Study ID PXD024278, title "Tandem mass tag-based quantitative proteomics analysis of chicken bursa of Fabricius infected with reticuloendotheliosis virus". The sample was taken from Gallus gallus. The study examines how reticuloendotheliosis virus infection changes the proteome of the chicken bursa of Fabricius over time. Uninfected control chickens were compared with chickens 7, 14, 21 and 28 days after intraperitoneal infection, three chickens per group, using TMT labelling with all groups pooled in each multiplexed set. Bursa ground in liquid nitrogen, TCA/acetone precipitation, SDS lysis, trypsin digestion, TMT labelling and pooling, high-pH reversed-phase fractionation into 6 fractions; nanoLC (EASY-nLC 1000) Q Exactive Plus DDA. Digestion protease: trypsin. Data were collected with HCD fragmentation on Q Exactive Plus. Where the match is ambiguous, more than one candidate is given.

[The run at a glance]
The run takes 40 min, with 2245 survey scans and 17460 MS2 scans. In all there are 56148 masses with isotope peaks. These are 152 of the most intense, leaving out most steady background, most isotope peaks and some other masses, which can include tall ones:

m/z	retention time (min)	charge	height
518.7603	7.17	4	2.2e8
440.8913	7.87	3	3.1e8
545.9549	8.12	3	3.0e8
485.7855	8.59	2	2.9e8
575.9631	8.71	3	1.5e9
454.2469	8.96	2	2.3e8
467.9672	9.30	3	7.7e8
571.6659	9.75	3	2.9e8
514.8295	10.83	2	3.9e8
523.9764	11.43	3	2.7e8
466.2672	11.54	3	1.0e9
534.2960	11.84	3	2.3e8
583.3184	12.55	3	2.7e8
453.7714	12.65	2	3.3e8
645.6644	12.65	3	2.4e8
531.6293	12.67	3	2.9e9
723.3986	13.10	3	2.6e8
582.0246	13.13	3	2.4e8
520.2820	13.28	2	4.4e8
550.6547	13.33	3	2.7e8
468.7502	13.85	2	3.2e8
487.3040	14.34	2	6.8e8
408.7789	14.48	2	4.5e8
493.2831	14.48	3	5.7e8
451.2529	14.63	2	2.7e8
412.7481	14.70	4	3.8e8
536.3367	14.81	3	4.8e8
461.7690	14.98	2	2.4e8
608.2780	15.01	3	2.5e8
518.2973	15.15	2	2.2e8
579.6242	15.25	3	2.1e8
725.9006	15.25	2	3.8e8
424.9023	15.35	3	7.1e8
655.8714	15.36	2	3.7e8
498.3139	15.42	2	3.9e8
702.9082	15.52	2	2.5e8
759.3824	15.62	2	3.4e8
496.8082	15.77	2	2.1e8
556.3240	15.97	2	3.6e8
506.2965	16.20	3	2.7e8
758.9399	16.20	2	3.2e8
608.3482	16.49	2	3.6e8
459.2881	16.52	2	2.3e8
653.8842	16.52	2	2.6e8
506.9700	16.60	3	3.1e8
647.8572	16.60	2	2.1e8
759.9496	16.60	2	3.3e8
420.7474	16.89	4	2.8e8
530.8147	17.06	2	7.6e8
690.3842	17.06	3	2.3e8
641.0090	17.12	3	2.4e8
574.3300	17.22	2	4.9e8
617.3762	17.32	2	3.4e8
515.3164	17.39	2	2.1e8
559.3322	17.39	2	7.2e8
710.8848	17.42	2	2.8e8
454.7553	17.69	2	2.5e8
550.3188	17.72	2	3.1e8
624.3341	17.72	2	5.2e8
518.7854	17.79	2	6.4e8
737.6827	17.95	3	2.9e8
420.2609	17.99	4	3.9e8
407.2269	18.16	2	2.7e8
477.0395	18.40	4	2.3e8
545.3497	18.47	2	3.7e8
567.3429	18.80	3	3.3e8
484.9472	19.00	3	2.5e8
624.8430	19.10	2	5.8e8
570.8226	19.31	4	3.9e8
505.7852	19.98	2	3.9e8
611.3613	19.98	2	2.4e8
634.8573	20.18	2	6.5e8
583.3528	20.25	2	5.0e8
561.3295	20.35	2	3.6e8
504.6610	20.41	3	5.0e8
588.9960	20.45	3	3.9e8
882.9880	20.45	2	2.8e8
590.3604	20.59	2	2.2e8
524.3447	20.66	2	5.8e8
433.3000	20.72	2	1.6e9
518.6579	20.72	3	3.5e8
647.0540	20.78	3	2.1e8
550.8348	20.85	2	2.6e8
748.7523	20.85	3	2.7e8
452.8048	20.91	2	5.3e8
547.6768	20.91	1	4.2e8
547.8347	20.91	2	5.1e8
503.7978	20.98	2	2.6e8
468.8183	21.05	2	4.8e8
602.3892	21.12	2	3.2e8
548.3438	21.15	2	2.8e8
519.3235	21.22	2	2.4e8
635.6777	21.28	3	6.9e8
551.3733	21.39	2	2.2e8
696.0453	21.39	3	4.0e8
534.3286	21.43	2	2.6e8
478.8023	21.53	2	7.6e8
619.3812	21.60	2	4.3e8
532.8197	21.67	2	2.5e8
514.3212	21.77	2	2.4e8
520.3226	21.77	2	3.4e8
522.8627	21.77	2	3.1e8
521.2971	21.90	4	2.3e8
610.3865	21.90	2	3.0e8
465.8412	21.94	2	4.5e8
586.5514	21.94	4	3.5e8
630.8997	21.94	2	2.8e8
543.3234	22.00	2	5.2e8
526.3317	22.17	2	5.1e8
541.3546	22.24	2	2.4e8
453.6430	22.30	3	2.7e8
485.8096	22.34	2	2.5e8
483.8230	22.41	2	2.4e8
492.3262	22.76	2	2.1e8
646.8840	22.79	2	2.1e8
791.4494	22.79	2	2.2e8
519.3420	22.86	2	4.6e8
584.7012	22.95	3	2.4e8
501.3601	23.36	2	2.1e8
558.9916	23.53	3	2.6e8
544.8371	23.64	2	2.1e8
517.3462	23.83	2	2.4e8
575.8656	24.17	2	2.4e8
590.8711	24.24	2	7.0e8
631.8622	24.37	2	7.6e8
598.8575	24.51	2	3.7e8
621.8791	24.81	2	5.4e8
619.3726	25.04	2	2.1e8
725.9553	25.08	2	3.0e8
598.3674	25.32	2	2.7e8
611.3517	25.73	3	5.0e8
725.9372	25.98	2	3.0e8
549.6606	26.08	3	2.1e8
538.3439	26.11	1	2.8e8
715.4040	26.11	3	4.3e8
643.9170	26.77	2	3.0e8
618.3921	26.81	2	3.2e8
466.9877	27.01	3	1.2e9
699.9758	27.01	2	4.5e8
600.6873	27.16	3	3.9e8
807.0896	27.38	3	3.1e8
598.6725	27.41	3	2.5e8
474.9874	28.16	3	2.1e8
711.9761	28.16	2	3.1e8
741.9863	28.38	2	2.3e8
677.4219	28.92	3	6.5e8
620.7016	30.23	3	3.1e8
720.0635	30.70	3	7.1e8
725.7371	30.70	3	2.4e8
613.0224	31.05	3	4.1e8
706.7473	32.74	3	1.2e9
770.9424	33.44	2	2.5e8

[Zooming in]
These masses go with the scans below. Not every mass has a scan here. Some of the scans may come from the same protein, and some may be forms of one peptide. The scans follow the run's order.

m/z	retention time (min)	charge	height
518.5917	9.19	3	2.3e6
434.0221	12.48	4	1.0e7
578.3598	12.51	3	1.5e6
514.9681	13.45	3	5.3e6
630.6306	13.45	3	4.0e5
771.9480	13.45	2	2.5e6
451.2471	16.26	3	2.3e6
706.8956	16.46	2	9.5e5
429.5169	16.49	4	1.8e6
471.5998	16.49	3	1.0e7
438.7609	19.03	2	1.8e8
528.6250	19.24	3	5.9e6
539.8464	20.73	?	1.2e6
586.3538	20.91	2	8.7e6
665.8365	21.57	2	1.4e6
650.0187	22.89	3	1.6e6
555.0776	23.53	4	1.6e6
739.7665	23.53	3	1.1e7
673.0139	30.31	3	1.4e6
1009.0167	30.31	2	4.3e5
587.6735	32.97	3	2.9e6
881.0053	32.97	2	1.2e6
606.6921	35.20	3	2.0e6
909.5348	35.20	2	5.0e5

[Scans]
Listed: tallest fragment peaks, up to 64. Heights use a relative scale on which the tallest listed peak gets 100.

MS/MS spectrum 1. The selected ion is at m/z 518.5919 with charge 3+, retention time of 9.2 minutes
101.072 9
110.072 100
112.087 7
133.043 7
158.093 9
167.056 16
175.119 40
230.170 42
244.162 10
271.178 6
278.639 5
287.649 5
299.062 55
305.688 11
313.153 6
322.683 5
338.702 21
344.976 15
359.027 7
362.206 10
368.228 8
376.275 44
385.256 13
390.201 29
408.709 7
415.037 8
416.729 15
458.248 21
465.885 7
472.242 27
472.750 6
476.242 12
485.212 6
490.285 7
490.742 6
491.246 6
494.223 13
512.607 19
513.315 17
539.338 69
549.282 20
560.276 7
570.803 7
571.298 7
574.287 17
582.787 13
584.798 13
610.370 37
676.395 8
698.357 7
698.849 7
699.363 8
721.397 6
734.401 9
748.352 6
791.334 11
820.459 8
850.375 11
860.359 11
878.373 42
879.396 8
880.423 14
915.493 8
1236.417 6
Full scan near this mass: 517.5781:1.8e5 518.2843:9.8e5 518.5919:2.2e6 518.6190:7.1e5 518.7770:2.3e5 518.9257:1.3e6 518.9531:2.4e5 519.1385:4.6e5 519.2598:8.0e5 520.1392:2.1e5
Best candidate: [+229.1629]-C[+57.0215]PSC[+57.0215]GSHYK[+229.1629]
Certainty: 99%
Protein: Cytochrome c oxidase subunit 5B, mitochondrial (COX5B, A0A8V0Z2Y8)
Assigned peaks: 376.275 y1 | 539.338 y2 | 676.395 y3 | 338.702 y3²⁺ | 820.459 y5 | 490.742 y6²⁺ | 582.787 y8²⁺ | 390.201 b1 | 574.287 b3 | 791.334 b5 | 878.373 b6 | 860.359 b6-H2O | 362.206 a1 | 850.375 a6 | 110.072 imm. H | 133.043 imm. C(cam) | 230.170 intact tag | 491.246 y6²⁺ 13C

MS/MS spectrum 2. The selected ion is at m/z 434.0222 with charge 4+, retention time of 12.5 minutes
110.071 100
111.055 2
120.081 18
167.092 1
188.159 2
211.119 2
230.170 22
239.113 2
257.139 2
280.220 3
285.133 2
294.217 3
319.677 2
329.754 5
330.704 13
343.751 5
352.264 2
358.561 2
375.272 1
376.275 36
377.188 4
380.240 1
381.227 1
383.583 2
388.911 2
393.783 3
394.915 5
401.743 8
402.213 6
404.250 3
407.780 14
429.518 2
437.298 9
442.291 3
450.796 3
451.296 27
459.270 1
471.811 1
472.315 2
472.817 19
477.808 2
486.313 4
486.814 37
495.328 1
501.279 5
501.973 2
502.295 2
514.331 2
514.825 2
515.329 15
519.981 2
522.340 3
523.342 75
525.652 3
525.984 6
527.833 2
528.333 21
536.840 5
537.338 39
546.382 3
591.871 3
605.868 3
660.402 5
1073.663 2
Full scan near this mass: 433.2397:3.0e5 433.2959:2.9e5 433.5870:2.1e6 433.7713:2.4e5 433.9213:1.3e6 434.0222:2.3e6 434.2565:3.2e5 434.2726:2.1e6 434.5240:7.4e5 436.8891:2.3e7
Best candidate: [+229.1629]-K[+229.1629]VQSATHFK[+229.1629]
Certainty: 99%
Protein: vesicle-fusing ATPase (VPS4A, A0A8V0XWR3)
Assigned peaks: 376.275 y1 | 523.342 y2 | 660.402 y3 | 330.704 y3²⁺ | 381.227 y4²⁺ | 294.217 b1²⁺ | 343.751 b2²⁺ | 407.780 b3²⁺ | 451.296 b4²⁺ | 486.814 b5²⁺ | 1073.663 b6 | 537.338 b6²⁺ | 605.868 b7²⁺ | 404.250 b7³⁺ | 442.291 b4-H2O²⁺ | 477.808 b5-H2O²⁺ | 528.333 b6-H2O²⁺ | 429.518 p-H2O⁴⁺ | 211.119 int. TH-CO | 239.113 int. TH | 257.139 int. HF-CO | 285.133 int. HF | 110.071 imm. H | 120.081 imm. F | 230.170 intact tag

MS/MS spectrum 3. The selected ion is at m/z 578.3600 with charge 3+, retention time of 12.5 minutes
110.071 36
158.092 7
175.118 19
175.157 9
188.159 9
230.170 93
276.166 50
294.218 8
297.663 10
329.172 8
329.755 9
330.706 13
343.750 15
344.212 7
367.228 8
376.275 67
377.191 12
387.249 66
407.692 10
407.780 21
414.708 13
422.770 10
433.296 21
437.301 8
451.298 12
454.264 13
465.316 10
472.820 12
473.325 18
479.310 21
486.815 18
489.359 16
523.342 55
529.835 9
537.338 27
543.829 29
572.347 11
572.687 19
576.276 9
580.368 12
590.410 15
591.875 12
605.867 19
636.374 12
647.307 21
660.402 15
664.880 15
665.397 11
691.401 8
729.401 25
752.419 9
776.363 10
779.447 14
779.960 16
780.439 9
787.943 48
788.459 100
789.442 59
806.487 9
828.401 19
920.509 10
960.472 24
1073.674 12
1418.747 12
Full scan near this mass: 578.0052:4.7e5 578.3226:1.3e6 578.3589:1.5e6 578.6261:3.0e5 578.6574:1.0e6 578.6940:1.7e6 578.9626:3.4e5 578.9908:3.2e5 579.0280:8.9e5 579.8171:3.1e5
Same neutral mass as scan 2, at another charge and at about the same time. Recurring here: that scan's b5²⁺, b6, b6²⁺, b7²⁺, y1, y2, y3 and y3²⁺.
Best candidate: [+229.1629]-K[+229.1629]VQSATHFK[+229.1629]
Certainty: 99%
Protein: vesicle-fusing ATPase (VPS4A, A0A8V0XWR3)
Assigned peaks: 376.275 y1 | 523.342 y2 | 660.402 y3 | 330.706 y3²⁺ | 294.218 b1²⁺ | 343.750 b2²⁺ | 407.780 b3²⁺ | 451.298 b4²⁺ | 486.815 b5²⁺ | 1073.674 b6 | 537.338 b6²⁺ | 605.867 b7²⁺ | 572.687 p-NH3³⁺ | 110.071 imm. H | 230.170 intact tag

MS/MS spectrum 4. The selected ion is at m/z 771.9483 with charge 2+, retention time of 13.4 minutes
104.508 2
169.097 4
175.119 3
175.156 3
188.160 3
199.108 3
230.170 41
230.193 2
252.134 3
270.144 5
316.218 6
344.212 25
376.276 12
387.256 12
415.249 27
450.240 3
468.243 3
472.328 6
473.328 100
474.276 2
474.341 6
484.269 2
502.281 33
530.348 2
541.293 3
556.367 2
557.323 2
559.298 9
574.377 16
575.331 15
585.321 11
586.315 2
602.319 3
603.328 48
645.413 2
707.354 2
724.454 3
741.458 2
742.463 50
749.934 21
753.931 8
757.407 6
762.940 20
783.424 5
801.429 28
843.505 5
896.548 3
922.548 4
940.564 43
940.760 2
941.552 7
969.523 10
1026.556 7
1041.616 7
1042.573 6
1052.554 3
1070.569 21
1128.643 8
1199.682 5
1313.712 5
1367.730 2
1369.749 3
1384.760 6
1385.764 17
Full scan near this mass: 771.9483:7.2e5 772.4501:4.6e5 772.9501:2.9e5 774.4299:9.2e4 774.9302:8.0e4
Best candidate: [+229.1629]-NASTPTPATPK[+229.1629]
Certainty: 99%
Protein: Endoplasmic reticulum junction formation protein lunapark (LNPK, A0A8V0ZQ31)
Assigned peaks: 376.276 y1 | 473.328 y2 | 574.377 y3 | 645.413 y4 | 742.463 y5 | 843.505 y6 | 940.564 y7 | 1041.616 y8 | 1128.643 y9 | 1199.682 y10 | 344.212 b1 | 415.249 b2 | 502.281 b3 | 603.328 b4 | 801.429 b6 | 969.523 b8 | 1070.569 b9 | 556.367 y3-H2O | 724.454 y5-H2O | 922.548 y7-H2O | 484.269 b3-H2O | 585.321 b4-H2O | 783.424 b6-H2O | 1052.554 b9-H2O | 316.218 a1 | 387.256 a2 | 575.331 a4 | 1042.573 a9 | 762.940 p-H2O²⁺ | 169.097 int. PA | 199.108 int. TP | 252.134 int. TPA-H2O | 270.144 int. TPA | 468.243 int. PTPAT | 230.170 intact tag

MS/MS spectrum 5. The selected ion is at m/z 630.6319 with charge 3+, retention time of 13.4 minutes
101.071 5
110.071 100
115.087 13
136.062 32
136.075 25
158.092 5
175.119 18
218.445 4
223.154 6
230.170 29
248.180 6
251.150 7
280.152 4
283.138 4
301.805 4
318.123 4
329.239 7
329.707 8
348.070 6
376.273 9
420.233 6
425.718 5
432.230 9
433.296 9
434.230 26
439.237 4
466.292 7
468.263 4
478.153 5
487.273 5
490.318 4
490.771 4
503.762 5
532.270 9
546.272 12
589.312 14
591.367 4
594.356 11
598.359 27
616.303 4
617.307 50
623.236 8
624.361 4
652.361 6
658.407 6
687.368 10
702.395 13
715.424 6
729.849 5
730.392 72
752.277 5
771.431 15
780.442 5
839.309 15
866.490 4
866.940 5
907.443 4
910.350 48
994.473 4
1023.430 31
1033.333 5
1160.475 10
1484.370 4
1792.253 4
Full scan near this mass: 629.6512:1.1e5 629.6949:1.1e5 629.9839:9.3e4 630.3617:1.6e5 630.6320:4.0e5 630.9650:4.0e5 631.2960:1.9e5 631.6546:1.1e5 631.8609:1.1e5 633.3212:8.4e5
Best candidate: [+229.1629]-SDNALHLASEQC[+57.0215]C[+57.0215]R
Certainty: 99%
Protein: Prickle planar cell polarity protein 2 (PRICKLE2, A0A8V0ZDQ5)
Assigned peaks: 175.119 y1 | 623.236 y4 | 752.277 y5 | 839.309 y6 | 910.350 y7 | 1023.430 y8 | 1160.475 y9 | 432.230 b2 | 546.272 b3 | 617.307 b4 | 730.392 b5 | 434.230 b6²⁺ | 490.771 b7²⁺ | 158.092 y1-NH3 | 318.123 y2-NH3 | 478.153 y3-NH3 | 425.718 b6-NH3²⁺ | 589.312 a4 | 702.395 a5 | 223.154 int. LH-CO | 251.150 int. LH | 101.071 imm. Q | 110.071 imm. H | 230.170 intact tag

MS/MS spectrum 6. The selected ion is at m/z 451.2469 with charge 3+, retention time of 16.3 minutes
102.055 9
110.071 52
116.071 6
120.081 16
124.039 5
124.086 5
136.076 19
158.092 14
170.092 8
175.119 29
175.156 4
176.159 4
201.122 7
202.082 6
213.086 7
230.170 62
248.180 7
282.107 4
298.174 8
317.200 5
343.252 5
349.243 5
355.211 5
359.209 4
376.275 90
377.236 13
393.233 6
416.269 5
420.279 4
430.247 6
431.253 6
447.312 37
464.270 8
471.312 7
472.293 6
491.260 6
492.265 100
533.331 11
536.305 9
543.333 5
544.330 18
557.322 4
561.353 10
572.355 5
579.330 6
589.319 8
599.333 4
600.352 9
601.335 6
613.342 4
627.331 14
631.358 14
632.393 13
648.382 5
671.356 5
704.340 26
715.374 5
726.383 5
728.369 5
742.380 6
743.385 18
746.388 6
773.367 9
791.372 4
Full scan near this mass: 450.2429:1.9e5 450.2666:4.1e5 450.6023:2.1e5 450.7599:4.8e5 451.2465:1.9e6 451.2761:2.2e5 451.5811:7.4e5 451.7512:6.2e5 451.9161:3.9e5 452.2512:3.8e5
Best candidate: [+229.1629]-FDPDSNAK[+229.1629]
Certainty: 99%
Protein: Endoplasmic reticulum junction formation protein lunapark (LNPK, A0A8V0ZQ31)
Assigned peaks: 376.275 y1 | 447.312 y2 | 561.353 y3 | 648.382 y4 | 377.236 b1 | 492.265 b2 | 589.319 b3 | 704.340 b4 | 791.372 b5 | 544.330 y3-NH3 | 631.358 y4-NH3 | 746.388 y5-NH3 | 773.367 b5-H2O | 349.243 a1 | 464.270 a2 | 202.082 int. SN | 213.086 int. DP | 120.081 imm. F | 230.170 intact tag

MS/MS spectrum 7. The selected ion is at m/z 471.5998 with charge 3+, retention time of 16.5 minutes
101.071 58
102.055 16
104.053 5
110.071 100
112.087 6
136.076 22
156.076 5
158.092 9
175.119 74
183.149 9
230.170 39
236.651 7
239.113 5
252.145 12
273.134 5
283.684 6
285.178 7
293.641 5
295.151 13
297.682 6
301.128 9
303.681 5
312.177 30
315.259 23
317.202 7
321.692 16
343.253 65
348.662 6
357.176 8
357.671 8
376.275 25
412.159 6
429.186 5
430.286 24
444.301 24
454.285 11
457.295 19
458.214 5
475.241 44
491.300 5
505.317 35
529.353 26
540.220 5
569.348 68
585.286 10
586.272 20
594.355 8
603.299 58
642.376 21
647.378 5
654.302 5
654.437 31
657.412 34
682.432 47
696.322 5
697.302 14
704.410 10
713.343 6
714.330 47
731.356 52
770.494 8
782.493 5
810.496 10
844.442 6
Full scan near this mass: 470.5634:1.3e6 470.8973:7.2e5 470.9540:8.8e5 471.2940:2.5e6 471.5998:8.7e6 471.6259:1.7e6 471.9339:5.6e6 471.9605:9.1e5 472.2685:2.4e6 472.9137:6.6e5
Best candidate: [+229.1629]-LEPLQQYHR
Certainty: 99%
Protein: GDP-fucose protein O-fucosyltransferase 1 (POFUT1, Q8AWB4)
Assigned peaks: 175.119 y1 | 312.177 y2 | 475.241 y3 | 603.299 y4 | 731.356 y5 | 844.442 y6 | 343.253 b1 | 569.348 b3 | 682.432 b4 | 810.496 b5 | 158.092 y1-NH3 | 295.151 y2-NH3 | 458.214 y3-NH3 | 585.286 y4-H2O | 586.272 y4-NH3 | 293.641 y4-NH3²⁺ | 714.330 y5-NH3 | 357.671 y5-NH3²⁺ | 454.285 b2-H2O | 315.259 a1 | 444.301 a2 | 654.437 a4 | 782.493 a5 | 273.134 int. YH-CO | 301.128 int. YH | 429.186 int. QYH | 101.071 imm. Q | 102.055 imm. E | 110.071 imm. H | 112.087 imm. R-NH3 | 136.076 imm. Y | 230.170 intact tag

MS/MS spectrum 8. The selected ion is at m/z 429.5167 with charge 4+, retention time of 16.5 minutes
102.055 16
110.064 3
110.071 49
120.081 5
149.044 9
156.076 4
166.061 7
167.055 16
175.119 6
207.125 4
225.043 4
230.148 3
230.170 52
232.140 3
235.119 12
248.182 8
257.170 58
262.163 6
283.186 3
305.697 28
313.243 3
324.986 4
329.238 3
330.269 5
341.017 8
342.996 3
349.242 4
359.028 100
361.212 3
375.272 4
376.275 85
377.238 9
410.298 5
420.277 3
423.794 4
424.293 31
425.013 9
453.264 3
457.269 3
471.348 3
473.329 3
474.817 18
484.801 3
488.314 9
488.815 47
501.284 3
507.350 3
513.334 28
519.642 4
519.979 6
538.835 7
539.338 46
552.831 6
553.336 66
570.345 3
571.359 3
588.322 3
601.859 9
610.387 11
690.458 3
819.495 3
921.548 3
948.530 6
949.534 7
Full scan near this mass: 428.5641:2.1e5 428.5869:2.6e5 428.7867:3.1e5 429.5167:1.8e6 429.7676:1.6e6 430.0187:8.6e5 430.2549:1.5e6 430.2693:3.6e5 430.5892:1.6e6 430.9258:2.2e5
Best candidate: [+229.1629]-FLK[+229.1629]EEPHK[+229.1629]
Certainty: 99%
Protein: KIAA1217 (KIAA1217, A0A8V0XQ45)
Assigned peaks: 376.275 y1 | 513.334 y2 | 257.170 y2²⁺ | 610.387 y3 | 305.697 y3²⁺ | 377.238 b1 | 424.293 b3²⁺ | 488.815 b4²⁺ | 553.336 b5²⁺ | 601.859 b6²⁺ | 361.212 y4-H2O²⁺ | 349.242 a1 | 425.013 p-H2O⁴⁺ | 207.125 int. PH-CO | 235.119 int. PH | 471.348 int. LK[+229.1629] | 102.055 imm. E | 110.071 imm. H | 120.081 imm. F | 230.170 intact tag

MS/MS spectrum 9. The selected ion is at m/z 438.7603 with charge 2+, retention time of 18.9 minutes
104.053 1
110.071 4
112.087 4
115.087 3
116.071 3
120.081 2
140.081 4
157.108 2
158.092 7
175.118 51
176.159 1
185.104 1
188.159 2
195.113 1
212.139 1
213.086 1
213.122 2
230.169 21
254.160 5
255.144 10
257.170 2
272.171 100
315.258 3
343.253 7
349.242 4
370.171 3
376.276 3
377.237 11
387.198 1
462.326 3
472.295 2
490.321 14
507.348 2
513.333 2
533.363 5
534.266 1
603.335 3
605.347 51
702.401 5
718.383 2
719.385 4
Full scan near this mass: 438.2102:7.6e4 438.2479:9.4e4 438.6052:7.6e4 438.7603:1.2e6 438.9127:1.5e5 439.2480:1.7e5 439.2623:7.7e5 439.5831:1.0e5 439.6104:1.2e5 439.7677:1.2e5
Best candidate: not identified

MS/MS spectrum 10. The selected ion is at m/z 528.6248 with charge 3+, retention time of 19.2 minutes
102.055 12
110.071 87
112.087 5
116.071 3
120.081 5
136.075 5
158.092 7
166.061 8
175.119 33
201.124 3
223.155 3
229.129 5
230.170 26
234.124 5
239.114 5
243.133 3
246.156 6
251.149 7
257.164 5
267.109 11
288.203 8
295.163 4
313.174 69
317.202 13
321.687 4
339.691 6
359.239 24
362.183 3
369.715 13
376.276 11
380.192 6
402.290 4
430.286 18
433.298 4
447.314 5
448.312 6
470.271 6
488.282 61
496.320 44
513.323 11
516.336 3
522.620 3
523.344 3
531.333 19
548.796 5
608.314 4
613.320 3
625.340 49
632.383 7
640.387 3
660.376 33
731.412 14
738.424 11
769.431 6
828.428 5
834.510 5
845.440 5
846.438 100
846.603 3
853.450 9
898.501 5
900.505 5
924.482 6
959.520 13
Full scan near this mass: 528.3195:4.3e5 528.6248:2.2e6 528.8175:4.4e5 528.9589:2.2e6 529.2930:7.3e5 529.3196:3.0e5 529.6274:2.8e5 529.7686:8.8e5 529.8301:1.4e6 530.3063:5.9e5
Best candidate: [+229.1629]-SLTEADIHELAR
Certainty: 99%
Protein: vesicle-fusing ATPase (VPS4A, A0A8V0XWR3)
Assigned peaks: 175.119 y1 | 246.156 y2 | 359.239 y3 | 488.282 y4 | 625.340 y5 | 313.174 y5²⁺ | 738.424 y6 | 369.715 y6²⁺ | 853.450 y7 | 924.482 y8 | 317.202 b1 | 430.286 b2 | 531.333 b3 | 660.376 b4 | 731.412 b5 | 846.438 b6 | 959.520 b7 | 548.796 b8²⁺ | 613.320 b9²⁺ | 158.092 y1-NH3 | 229.129 y2-NH3 | 470.271 y4-H2O | 608.314 y5-NH3 | 513.323 b3-H2O | 828.428 b6-H2O | 402.290 a2 | 632.383 a4 | 522.620 p-H2O³⁺ | 223.155 int. IH-CO | 239.114 int. HE-CO | 243.133 int. EL | 251.149 int. IH | 267.109 int. HE | 362.183 int. IHE-H2O | 380.192 int. IHE | 102.055 imm. E | 110.071 imm. H | 112.087 imm. R-NH3 | 230.170 intact tag

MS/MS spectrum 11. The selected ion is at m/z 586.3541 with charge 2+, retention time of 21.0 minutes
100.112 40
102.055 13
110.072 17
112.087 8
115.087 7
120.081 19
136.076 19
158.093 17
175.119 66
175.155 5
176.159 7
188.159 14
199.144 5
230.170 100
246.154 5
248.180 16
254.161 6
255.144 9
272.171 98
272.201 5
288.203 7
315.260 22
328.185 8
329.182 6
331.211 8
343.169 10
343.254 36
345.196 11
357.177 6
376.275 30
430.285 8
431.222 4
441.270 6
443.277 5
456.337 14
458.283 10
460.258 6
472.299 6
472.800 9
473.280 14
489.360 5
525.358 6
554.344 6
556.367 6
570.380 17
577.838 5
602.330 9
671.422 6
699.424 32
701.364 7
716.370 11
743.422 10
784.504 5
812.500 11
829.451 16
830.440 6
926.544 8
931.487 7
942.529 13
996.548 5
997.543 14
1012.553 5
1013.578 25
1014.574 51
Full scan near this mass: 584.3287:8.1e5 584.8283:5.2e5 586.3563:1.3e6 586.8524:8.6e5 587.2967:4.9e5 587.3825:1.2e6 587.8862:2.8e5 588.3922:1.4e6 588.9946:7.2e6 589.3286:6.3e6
Best candidate: [+229.1629]-LINELNAR
Certainty: 99%
Protein: RNA-binding motif protein, X-linked 2 (RAB33A, A0A8V0YWW1)
Assigned peaks: 175.119 y1 | 246.154 y2 | 473.280 y4 | 602.330 y5 | 716.370 y6 | 829.451 y7 | 343.254 b1 | 456.337 b2 | 570.380 b3 | 699.424 b4 | 812.500 b5 | 926.544 b6 | 158.093 y1-NH3 | 343.169 y3-NH3 | 315.260 a1 | 577.838 p-NH3²⁺ | 357.177 int. INE | 102.055 imm. E | 112.087 imm. R-NH3 | 230.170 intact tag

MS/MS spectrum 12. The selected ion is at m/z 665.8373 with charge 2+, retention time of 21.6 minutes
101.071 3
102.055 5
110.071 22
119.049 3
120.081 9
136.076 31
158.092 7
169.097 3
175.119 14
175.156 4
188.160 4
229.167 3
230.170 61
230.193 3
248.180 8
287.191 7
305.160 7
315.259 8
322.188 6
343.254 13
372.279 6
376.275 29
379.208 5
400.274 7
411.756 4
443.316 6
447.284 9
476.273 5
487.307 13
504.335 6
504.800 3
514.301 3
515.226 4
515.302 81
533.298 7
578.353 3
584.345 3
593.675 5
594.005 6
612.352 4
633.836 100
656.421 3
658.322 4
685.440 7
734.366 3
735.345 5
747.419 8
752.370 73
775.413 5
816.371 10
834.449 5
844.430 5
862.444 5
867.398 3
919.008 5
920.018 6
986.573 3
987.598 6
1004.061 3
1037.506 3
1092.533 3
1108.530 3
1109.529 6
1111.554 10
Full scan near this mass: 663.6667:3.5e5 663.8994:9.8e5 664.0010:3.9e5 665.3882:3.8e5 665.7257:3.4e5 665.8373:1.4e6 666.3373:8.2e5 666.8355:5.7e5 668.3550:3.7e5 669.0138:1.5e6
Best candidate: [+229.1629]-GLDPYSM[+15.9949]FR
Certainty: 99%
Protein: Cytochrome c oxidase subunit 5B, mitochondrial (COX5B, A0A8V0Z2Y8)
Assigned peaks: 175.119 y1 | 322.188 y2 | 816.371 y6 | 287.191 b1 | 400.274 b2 | 515.302 b3 | 612.352 b4 | 775.413 b5 | 862.444 b6 | 158.092 y1-NH3 | 305.160 y2-NH3 | 752.370 y6-CH4SO | 867.398 y7-CH4SO | 844.430 b6-H2O | 372.279 a2 | 487.307 a3 | 747.419 a5 | 834.449 a6 | 633.836 p-CH4SO²⁺ | 120.081 imm. F | 136.076 imm. Y | 230.170 intact tag

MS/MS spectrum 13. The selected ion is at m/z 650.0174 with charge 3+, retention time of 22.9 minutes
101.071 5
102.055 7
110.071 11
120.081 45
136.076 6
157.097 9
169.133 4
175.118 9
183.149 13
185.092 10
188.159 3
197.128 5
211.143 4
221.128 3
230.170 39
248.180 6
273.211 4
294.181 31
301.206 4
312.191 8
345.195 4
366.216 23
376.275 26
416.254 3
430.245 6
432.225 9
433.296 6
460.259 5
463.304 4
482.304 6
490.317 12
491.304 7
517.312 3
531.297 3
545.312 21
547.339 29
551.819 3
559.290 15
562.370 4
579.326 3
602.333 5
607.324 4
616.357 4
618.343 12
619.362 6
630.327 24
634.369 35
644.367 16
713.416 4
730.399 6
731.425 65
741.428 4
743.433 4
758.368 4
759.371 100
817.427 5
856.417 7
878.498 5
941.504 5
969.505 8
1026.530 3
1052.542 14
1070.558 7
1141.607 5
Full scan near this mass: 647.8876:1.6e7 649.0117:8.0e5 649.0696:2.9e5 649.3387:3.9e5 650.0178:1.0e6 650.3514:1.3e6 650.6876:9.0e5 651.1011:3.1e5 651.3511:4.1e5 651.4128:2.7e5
Best candidate: [+229.1629]-AEEAEPITFPSGGGK[+229.1629]
Certainty: 99%
Protein: Striatin 3 (STRN3, A0A1D5PSR0)
Assigned peaks: 376.275 y1 | 433.296 y2 | 490.317 y3 | 547.339 y4 | 634.369 y5 | 731.425 y6 | 366.216 y6²⁺ | 878.498 y7 | 301.206 b1 | 430.245 b2 | 559.290 b3 | 630.327 b4 | 759.371 b5 | 856.417 b6 | 969.505 b7 | 1070.558 b8 | 616.357 y5-H2O | 713.416 y6-H2O | 1052.542 b8-H2O | 273.211 a1 | 531.297 a3 | 602.333 a4 | 157.097 int. PS-CO | 183.149 int. PI-CO | 185.092 int. PS | 211.143 int. PI | 294.181 int. PIT-H2O | 312.191 int. PIT | 102.055 imm. E | 120.081 imm. F | 230.170 intact tag

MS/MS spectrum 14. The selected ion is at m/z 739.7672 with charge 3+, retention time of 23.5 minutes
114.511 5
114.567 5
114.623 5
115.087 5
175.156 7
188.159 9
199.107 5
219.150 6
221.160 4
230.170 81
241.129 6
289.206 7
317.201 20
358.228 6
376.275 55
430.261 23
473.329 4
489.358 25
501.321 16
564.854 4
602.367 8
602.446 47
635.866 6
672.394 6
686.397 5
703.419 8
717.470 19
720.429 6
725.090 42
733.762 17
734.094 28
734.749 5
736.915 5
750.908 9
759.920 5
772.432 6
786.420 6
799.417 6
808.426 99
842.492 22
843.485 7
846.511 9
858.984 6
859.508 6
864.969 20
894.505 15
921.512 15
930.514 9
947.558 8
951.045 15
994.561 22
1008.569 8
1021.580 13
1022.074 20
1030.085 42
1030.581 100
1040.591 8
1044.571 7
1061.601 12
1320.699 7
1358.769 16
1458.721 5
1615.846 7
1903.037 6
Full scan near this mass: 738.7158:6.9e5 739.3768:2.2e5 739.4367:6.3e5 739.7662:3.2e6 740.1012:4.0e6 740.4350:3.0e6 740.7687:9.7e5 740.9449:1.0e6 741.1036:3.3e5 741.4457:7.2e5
Best candidate: [+229.1629]-SLATTRPTVNTEDLLK[+229.1629]
Certainty: 99%
Protein: vesicle-fusing ATPase (VPS4A, A0A8V0XWR3)
Assigned peaks: 376.275 y1 | 489.358 y2 | 602.446 y3 | 717.470 y4 | 846.511 y5 | 947.558 y6 | 1061.601 y7 | 1358.769 y10 | 858.984 y13²⁺ | 894.505 y14²⁺ | 951.045 y15²⁺ | 317.201 b1 | 501.321 b3 | 602.367 b4 | 703.419 b5 | 430.261 b6²⁺ | 635.866 b10²⁺ | 686.397 b11²⁺ | 750.908 b12²⁺ | 1615.846 b13 | 808.426 b13²⁺ | 864.969 b14²⁺ | 921.512 b15²⁺ | 1044.571 y7-NH3 | 842.492 b6-NH3 | 1040.591 b8-NH3 | 799.417 b13-H2O²⁺ | 289.206 a1 | 473.329 a3 | 733.762 p-H2O³⁺ | 734.094 p-NH3³⁺ | 199.107 int. PT | 230.170 intact tag

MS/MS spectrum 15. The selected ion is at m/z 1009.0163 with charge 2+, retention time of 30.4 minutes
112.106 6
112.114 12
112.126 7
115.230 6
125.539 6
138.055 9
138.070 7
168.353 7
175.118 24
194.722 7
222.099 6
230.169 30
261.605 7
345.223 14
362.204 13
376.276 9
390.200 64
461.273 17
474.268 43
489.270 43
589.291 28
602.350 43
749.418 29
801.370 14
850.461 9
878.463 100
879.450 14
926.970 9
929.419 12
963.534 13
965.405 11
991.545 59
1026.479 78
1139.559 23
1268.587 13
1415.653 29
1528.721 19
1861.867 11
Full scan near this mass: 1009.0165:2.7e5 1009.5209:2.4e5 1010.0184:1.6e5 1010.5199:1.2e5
Best candidate: [+229.1629]-C[+57.0215]VIFEIPGAPDDEAVR
Certainty: 99%
Protein: Splicing factor 45 (RBM17, A0A8V0XUL9)
Assigned peaks: 175.118 y1 | 345.223 y3 | 474.268 y4 | 589.291 y5 | 801.370 y7 | 929.419 y9 | 1026.479 y10 | 1139.559 y11 | 1268.587 y12 | 1415.653 y13 | 390.200 b1 | 489.270 b2 | 602.350 b3 | 749.418 b4 | 878.463 b5 | 991.545 b6 | 362.204 a1 | 461.273 a2 | 850.461 a5 | 230.169 intact tag

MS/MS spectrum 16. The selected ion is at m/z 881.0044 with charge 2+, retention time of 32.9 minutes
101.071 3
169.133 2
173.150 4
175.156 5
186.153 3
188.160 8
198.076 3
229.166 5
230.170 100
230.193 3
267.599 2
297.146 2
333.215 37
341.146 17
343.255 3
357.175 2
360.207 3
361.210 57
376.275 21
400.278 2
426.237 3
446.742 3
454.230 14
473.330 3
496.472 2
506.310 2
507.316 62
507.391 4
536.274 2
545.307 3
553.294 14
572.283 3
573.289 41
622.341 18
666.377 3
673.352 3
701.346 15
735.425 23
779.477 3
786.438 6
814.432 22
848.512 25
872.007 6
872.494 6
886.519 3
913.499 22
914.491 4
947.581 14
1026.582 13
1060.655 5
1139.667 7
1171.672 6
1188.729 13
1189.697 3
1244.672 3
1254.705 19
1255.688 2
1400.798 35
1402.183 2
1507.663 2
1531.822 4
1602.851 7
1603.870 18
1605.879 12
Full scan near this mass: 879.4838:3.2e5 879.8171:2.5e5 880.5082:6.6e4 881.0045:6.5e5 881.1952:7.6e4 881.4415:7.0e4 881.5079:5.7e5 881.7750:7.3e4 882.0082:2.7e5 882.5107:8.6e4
Best candidate: [+229.1629]-MPDQLVILDMK[+229.1629]
Certainty: 99%
Protein: Transmembrane p24 trafficking protein 10 (TMED10, F1NA76)
Assigned peaks: 376.275 y1 | 507.316 y2 | 622.341 y3 | 735.425 y4 | 848.512 y5 | 947.581 y6 | 1060.655 y7 | 1188.729 y8 | 1400.798 y10 | 361.210 b1 | 573.289 b3 | 701.346 b4 | 814.432 b5 | 913.499 b6 | 1026.582 b7 | 1139.667 b8 | 333.215 a1 | 673.352 a4 | 786.438 a5 | 872.007 p-H2O²⁺ | 872.494 p-NH3²⁺ | 341.146 int. PDQ | 357.175 int. DQL | 454.230 int. PDQL | 553.294 int. PDQLV | 666.377 int. PDQLVI | 101.071 imm. Q | 230.170 intact tag

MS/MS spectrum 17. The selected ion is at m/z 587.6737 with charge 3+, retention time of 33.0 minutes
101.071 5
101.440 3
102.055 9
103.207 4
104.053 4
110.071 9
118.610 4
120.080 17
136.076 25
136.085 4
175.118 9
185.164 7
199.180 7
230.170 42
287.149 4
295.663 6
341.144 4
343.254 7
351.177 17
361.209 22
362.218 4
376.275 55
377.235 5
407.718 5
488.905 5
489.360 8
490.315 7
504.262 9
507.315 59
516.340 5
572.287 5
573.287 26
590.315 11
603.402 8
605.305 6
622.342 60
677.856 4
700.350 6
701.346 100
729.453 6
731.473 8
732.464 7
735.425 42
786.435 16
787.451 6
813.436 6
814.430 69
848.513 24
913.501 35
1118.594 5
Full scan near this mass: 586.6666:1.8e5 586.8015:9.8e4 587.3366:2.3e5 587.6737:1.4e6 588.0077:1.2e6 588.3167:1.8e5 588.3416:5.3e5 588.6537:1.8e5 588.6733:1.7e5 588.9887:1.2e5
The same neutral mass as scan 16, at another charge and at about the same time. The peaks in common include that scan's b4, b5, b6, y1, y2, y3, y4 and y5.
Best candidate: [+229.1629]-MPDQLVILDMK[+229.1629]
Certainty: 99%
Protein: Transmembrane p24 trafficking protein 10 (TMED10, F1NA76)
Assigned peaks: 376.275 y1 | 507.315 y2 | 622.342 y3 | 735.425 y4 | 848.513 y5 | 361.209 b1 | 573.287 b3 | 701.346 b4 | 814.430 b5 | 913.501 b6 | 786.435 a5 | 341.144 int. PDQ | 101.071 imm. Q | 104.053 imm. M | 230.170 intact tag

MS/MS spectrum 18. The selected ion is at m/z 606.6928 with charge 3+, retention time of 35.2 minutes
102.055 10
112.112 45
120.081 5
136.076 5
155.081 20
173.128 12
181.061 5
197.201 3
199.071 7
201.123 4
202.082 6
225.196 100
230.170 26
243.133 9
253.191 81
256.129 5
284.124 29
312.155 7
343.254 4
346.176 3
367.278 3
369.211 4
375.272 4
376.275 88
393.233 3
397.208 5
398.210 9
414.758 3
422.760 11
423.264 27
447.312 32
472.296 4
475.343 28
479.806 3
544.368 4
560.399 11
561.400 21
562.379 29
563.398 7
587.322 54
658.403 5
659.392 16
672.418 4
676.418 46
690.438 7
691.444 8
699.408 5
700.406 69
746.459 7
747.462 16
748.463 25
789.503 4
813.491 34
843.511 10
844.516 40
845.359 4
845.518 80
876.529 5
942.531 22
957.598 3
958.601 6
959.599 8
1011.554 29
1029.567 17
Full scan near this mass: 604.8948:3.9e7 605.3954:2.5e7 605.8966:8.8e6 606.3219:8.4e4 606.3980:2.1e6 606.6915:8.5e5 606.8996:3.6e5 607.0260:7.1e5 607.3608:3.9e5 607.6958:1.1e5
Best candidate: [+229.1629]-LEDILESINSVK[+229.1629]
Certainty: 99%
Protein: Transmembrane p24 trafficking protein 5 (TMED5, A0A8V0ZM00)
Assigned peaks: 376.275 y1 | 475.343 y2 | 562.379 y3 | 676.418 y4 | 789.503 y5 | 876.529 y6 | 343.254 b1 | 472.296 b2 | 587.322 b3 | 700.406 b4 | 813.491 b5 | 942.531 b6 | 1029.567 b7 | 544.368 y3-H2O | 658.403 y4-H2O | 659.392 y4-NH3 | 1011.554 b7-H2O | 102.055 imm. E | 230.170 intact tag

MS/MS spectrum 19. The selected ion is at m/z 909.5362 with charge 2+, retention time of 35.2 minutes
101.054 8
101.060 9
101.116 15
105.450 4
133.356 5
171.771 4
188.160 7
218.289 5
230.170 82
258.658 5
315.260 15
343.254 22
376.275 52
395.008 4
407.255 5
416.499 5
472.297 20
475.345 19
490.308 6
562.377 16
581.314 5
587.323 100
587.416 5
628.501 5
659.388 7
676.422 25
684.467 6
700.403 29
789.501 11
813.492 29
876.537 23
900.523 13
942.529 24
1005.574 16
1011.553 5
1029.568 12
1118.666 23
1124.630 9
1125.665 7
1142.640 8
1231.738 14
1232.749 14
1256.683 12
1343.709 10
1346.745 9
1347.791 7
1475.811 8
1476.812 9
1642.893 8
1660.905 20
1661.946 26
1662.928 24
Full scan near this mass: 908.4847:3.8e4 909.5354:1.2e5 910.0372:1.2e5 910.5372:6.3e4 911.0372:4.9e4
Same neutral mass as scan 18, in a different charge state and at about the same time. The peaks in common include scan 18's b6, b7, y1, y2, y3, y4, y5 and y6.
Best candidate: [+229.1629]-LEDILESINSVK[+229.1629]
Certainty: 99%
Protein: Transmembrane p24 trafficking protein 5 (TMED5, A0A8V0ZM00)
Assigned peaks: 376.275 y1 | 475.345 y2 | 562.377 y3 | 676.422 y4 | 789.501 y5 | 876.537 y6 | 1005.574 y7 | 1118.666 y8 | 1231.738 y9 | 1475.811 y11 | 343.254 b1 | 472.297 b2 | 587.323 b3 | 700.403 b4 | 813.492 b5 | 942.529 b6 | 1029.568 b7 | 1142.640 b8 | 1256.683 b9 | 1343.709 b10 | 659.388 y4-NH3 | 1011.553 b7-H2O | 1124.630 b8-H2O | 315.260 a1 | 900.523 p-H2O²⁺ | 230.170 intact tag | 1232.749 y9 13C | 1476.812 y11 13C

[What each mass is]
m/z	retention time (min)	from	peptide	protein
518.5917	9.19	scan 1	[+229.1629]-C[+57.0215]PSC[+57.0215]GSHYK[+229.1629]	COX5B
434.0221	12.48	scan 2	[+229.1629]-K[+229.1629]VQSATHFK[+229.1629]	VPS4A
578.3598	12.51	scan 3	[+229.1629]-K[+229.1629]VQSATHFK[+229.1629]	VPS4A
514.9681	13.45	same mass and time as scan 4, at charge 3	[+229.1629]-NASTPTPATPK[+229.1629]	LNPK
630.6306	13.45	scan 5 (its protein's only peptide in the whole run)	[+229.1629]-SDNALHLASEQC[+57.0215]C[+57.0215]R	PRICKLE2 (rests on one peptide)
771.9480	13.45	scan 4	[+229.1629]-NASTPTPATPK[+229.1629]	LNPK
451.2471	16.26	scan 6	[+229.1629]-FDPDSNAK[+229.1629]	LNPK
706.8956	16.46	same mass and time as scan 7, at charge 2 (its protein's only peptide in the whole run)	[+229.1629]-LEPLQQYHR	POFUT1 (rests on one peptide)
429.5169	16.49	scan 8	[+229.1629]-FLK[+229.1629]EEPHK[+229.1629]	KIAA1217 (A0A8V0XQ45)
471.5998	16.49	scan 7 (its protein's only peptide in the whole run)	[+229.1629]-LEPLQQYHR	POFUT1 (rests on one peptide)
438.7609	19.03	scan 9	unknown	-
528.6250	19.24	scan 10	[+229.1629]-SLTEADIHELAR	VPS4A
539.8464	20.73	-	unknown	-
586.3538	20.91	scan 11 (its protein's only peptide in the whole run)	[+229.1629]-LINELNAR	RAB33A (rests on one peptide)
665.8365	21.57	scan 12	[+229.1629]-GLDPYSM[+15.9949]FR	COX5B
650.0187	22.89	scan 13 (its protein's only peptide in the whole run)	[+229.1629]-AEEAEPITFPSGGGK[+229.1629]	STRN3 (rests on one peptide)
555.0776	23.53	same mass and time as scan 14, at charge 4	[+229.1629]-SLATTRPTVNTEDLLK[+229.1629]	VPS4A
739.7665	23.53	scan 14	[+229.1629]-SLATTRPTVNTEDLLK[+229.1629]	VPS4A
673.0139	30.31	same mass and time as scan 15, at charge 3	[+229.1629]-C[+57.0215]VIFEIPGAPDDEAVR	RBM17
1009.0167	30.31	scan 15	[+229.1629]-C[+57.0215]VIFEIPGAPDDEAVR	RBM17
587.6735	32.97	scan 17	[+229.1629]-MPDQLVILDMK[+229.1629]	TMED10
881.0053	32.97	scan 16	[+229.1629]-MPDQLVILDMK[+229.1629]	TMED10
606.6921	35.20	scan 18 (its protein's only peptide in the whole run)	[+229.1629]-LEDILESINSVK[+229.1629]	TMED5 (rests on one peptide)
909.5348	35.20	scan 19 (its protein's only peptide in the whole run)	[+229.1629]-LEDILESINSVK[+229.1629]	TMED5 (rests on one peptide)

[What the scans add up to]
- Scans 1 and 12: 2 peptides of Cytochrome c oxidase subunit 5B, mitochondrial (COX5B, A0A8V0Z2Y8). These scans cover residues 133-141 and 188-196 of its 204 residues.
- Scans 2, 3, 10 and 14: 3 peptides of vesicle-fusing ATPase (VPS4A, A0A8V0XWR3). These scans cover residues 323-334, 358-366 and 420-435 of its 447 residues.
- Scans 4 and 6: 2 peptides of Endoplasmic reticulum junction formation protein lunapark (LNPK, A0A8V0ZQ31). These scans cover residues 156-163 and 191-201 of its 436 residues.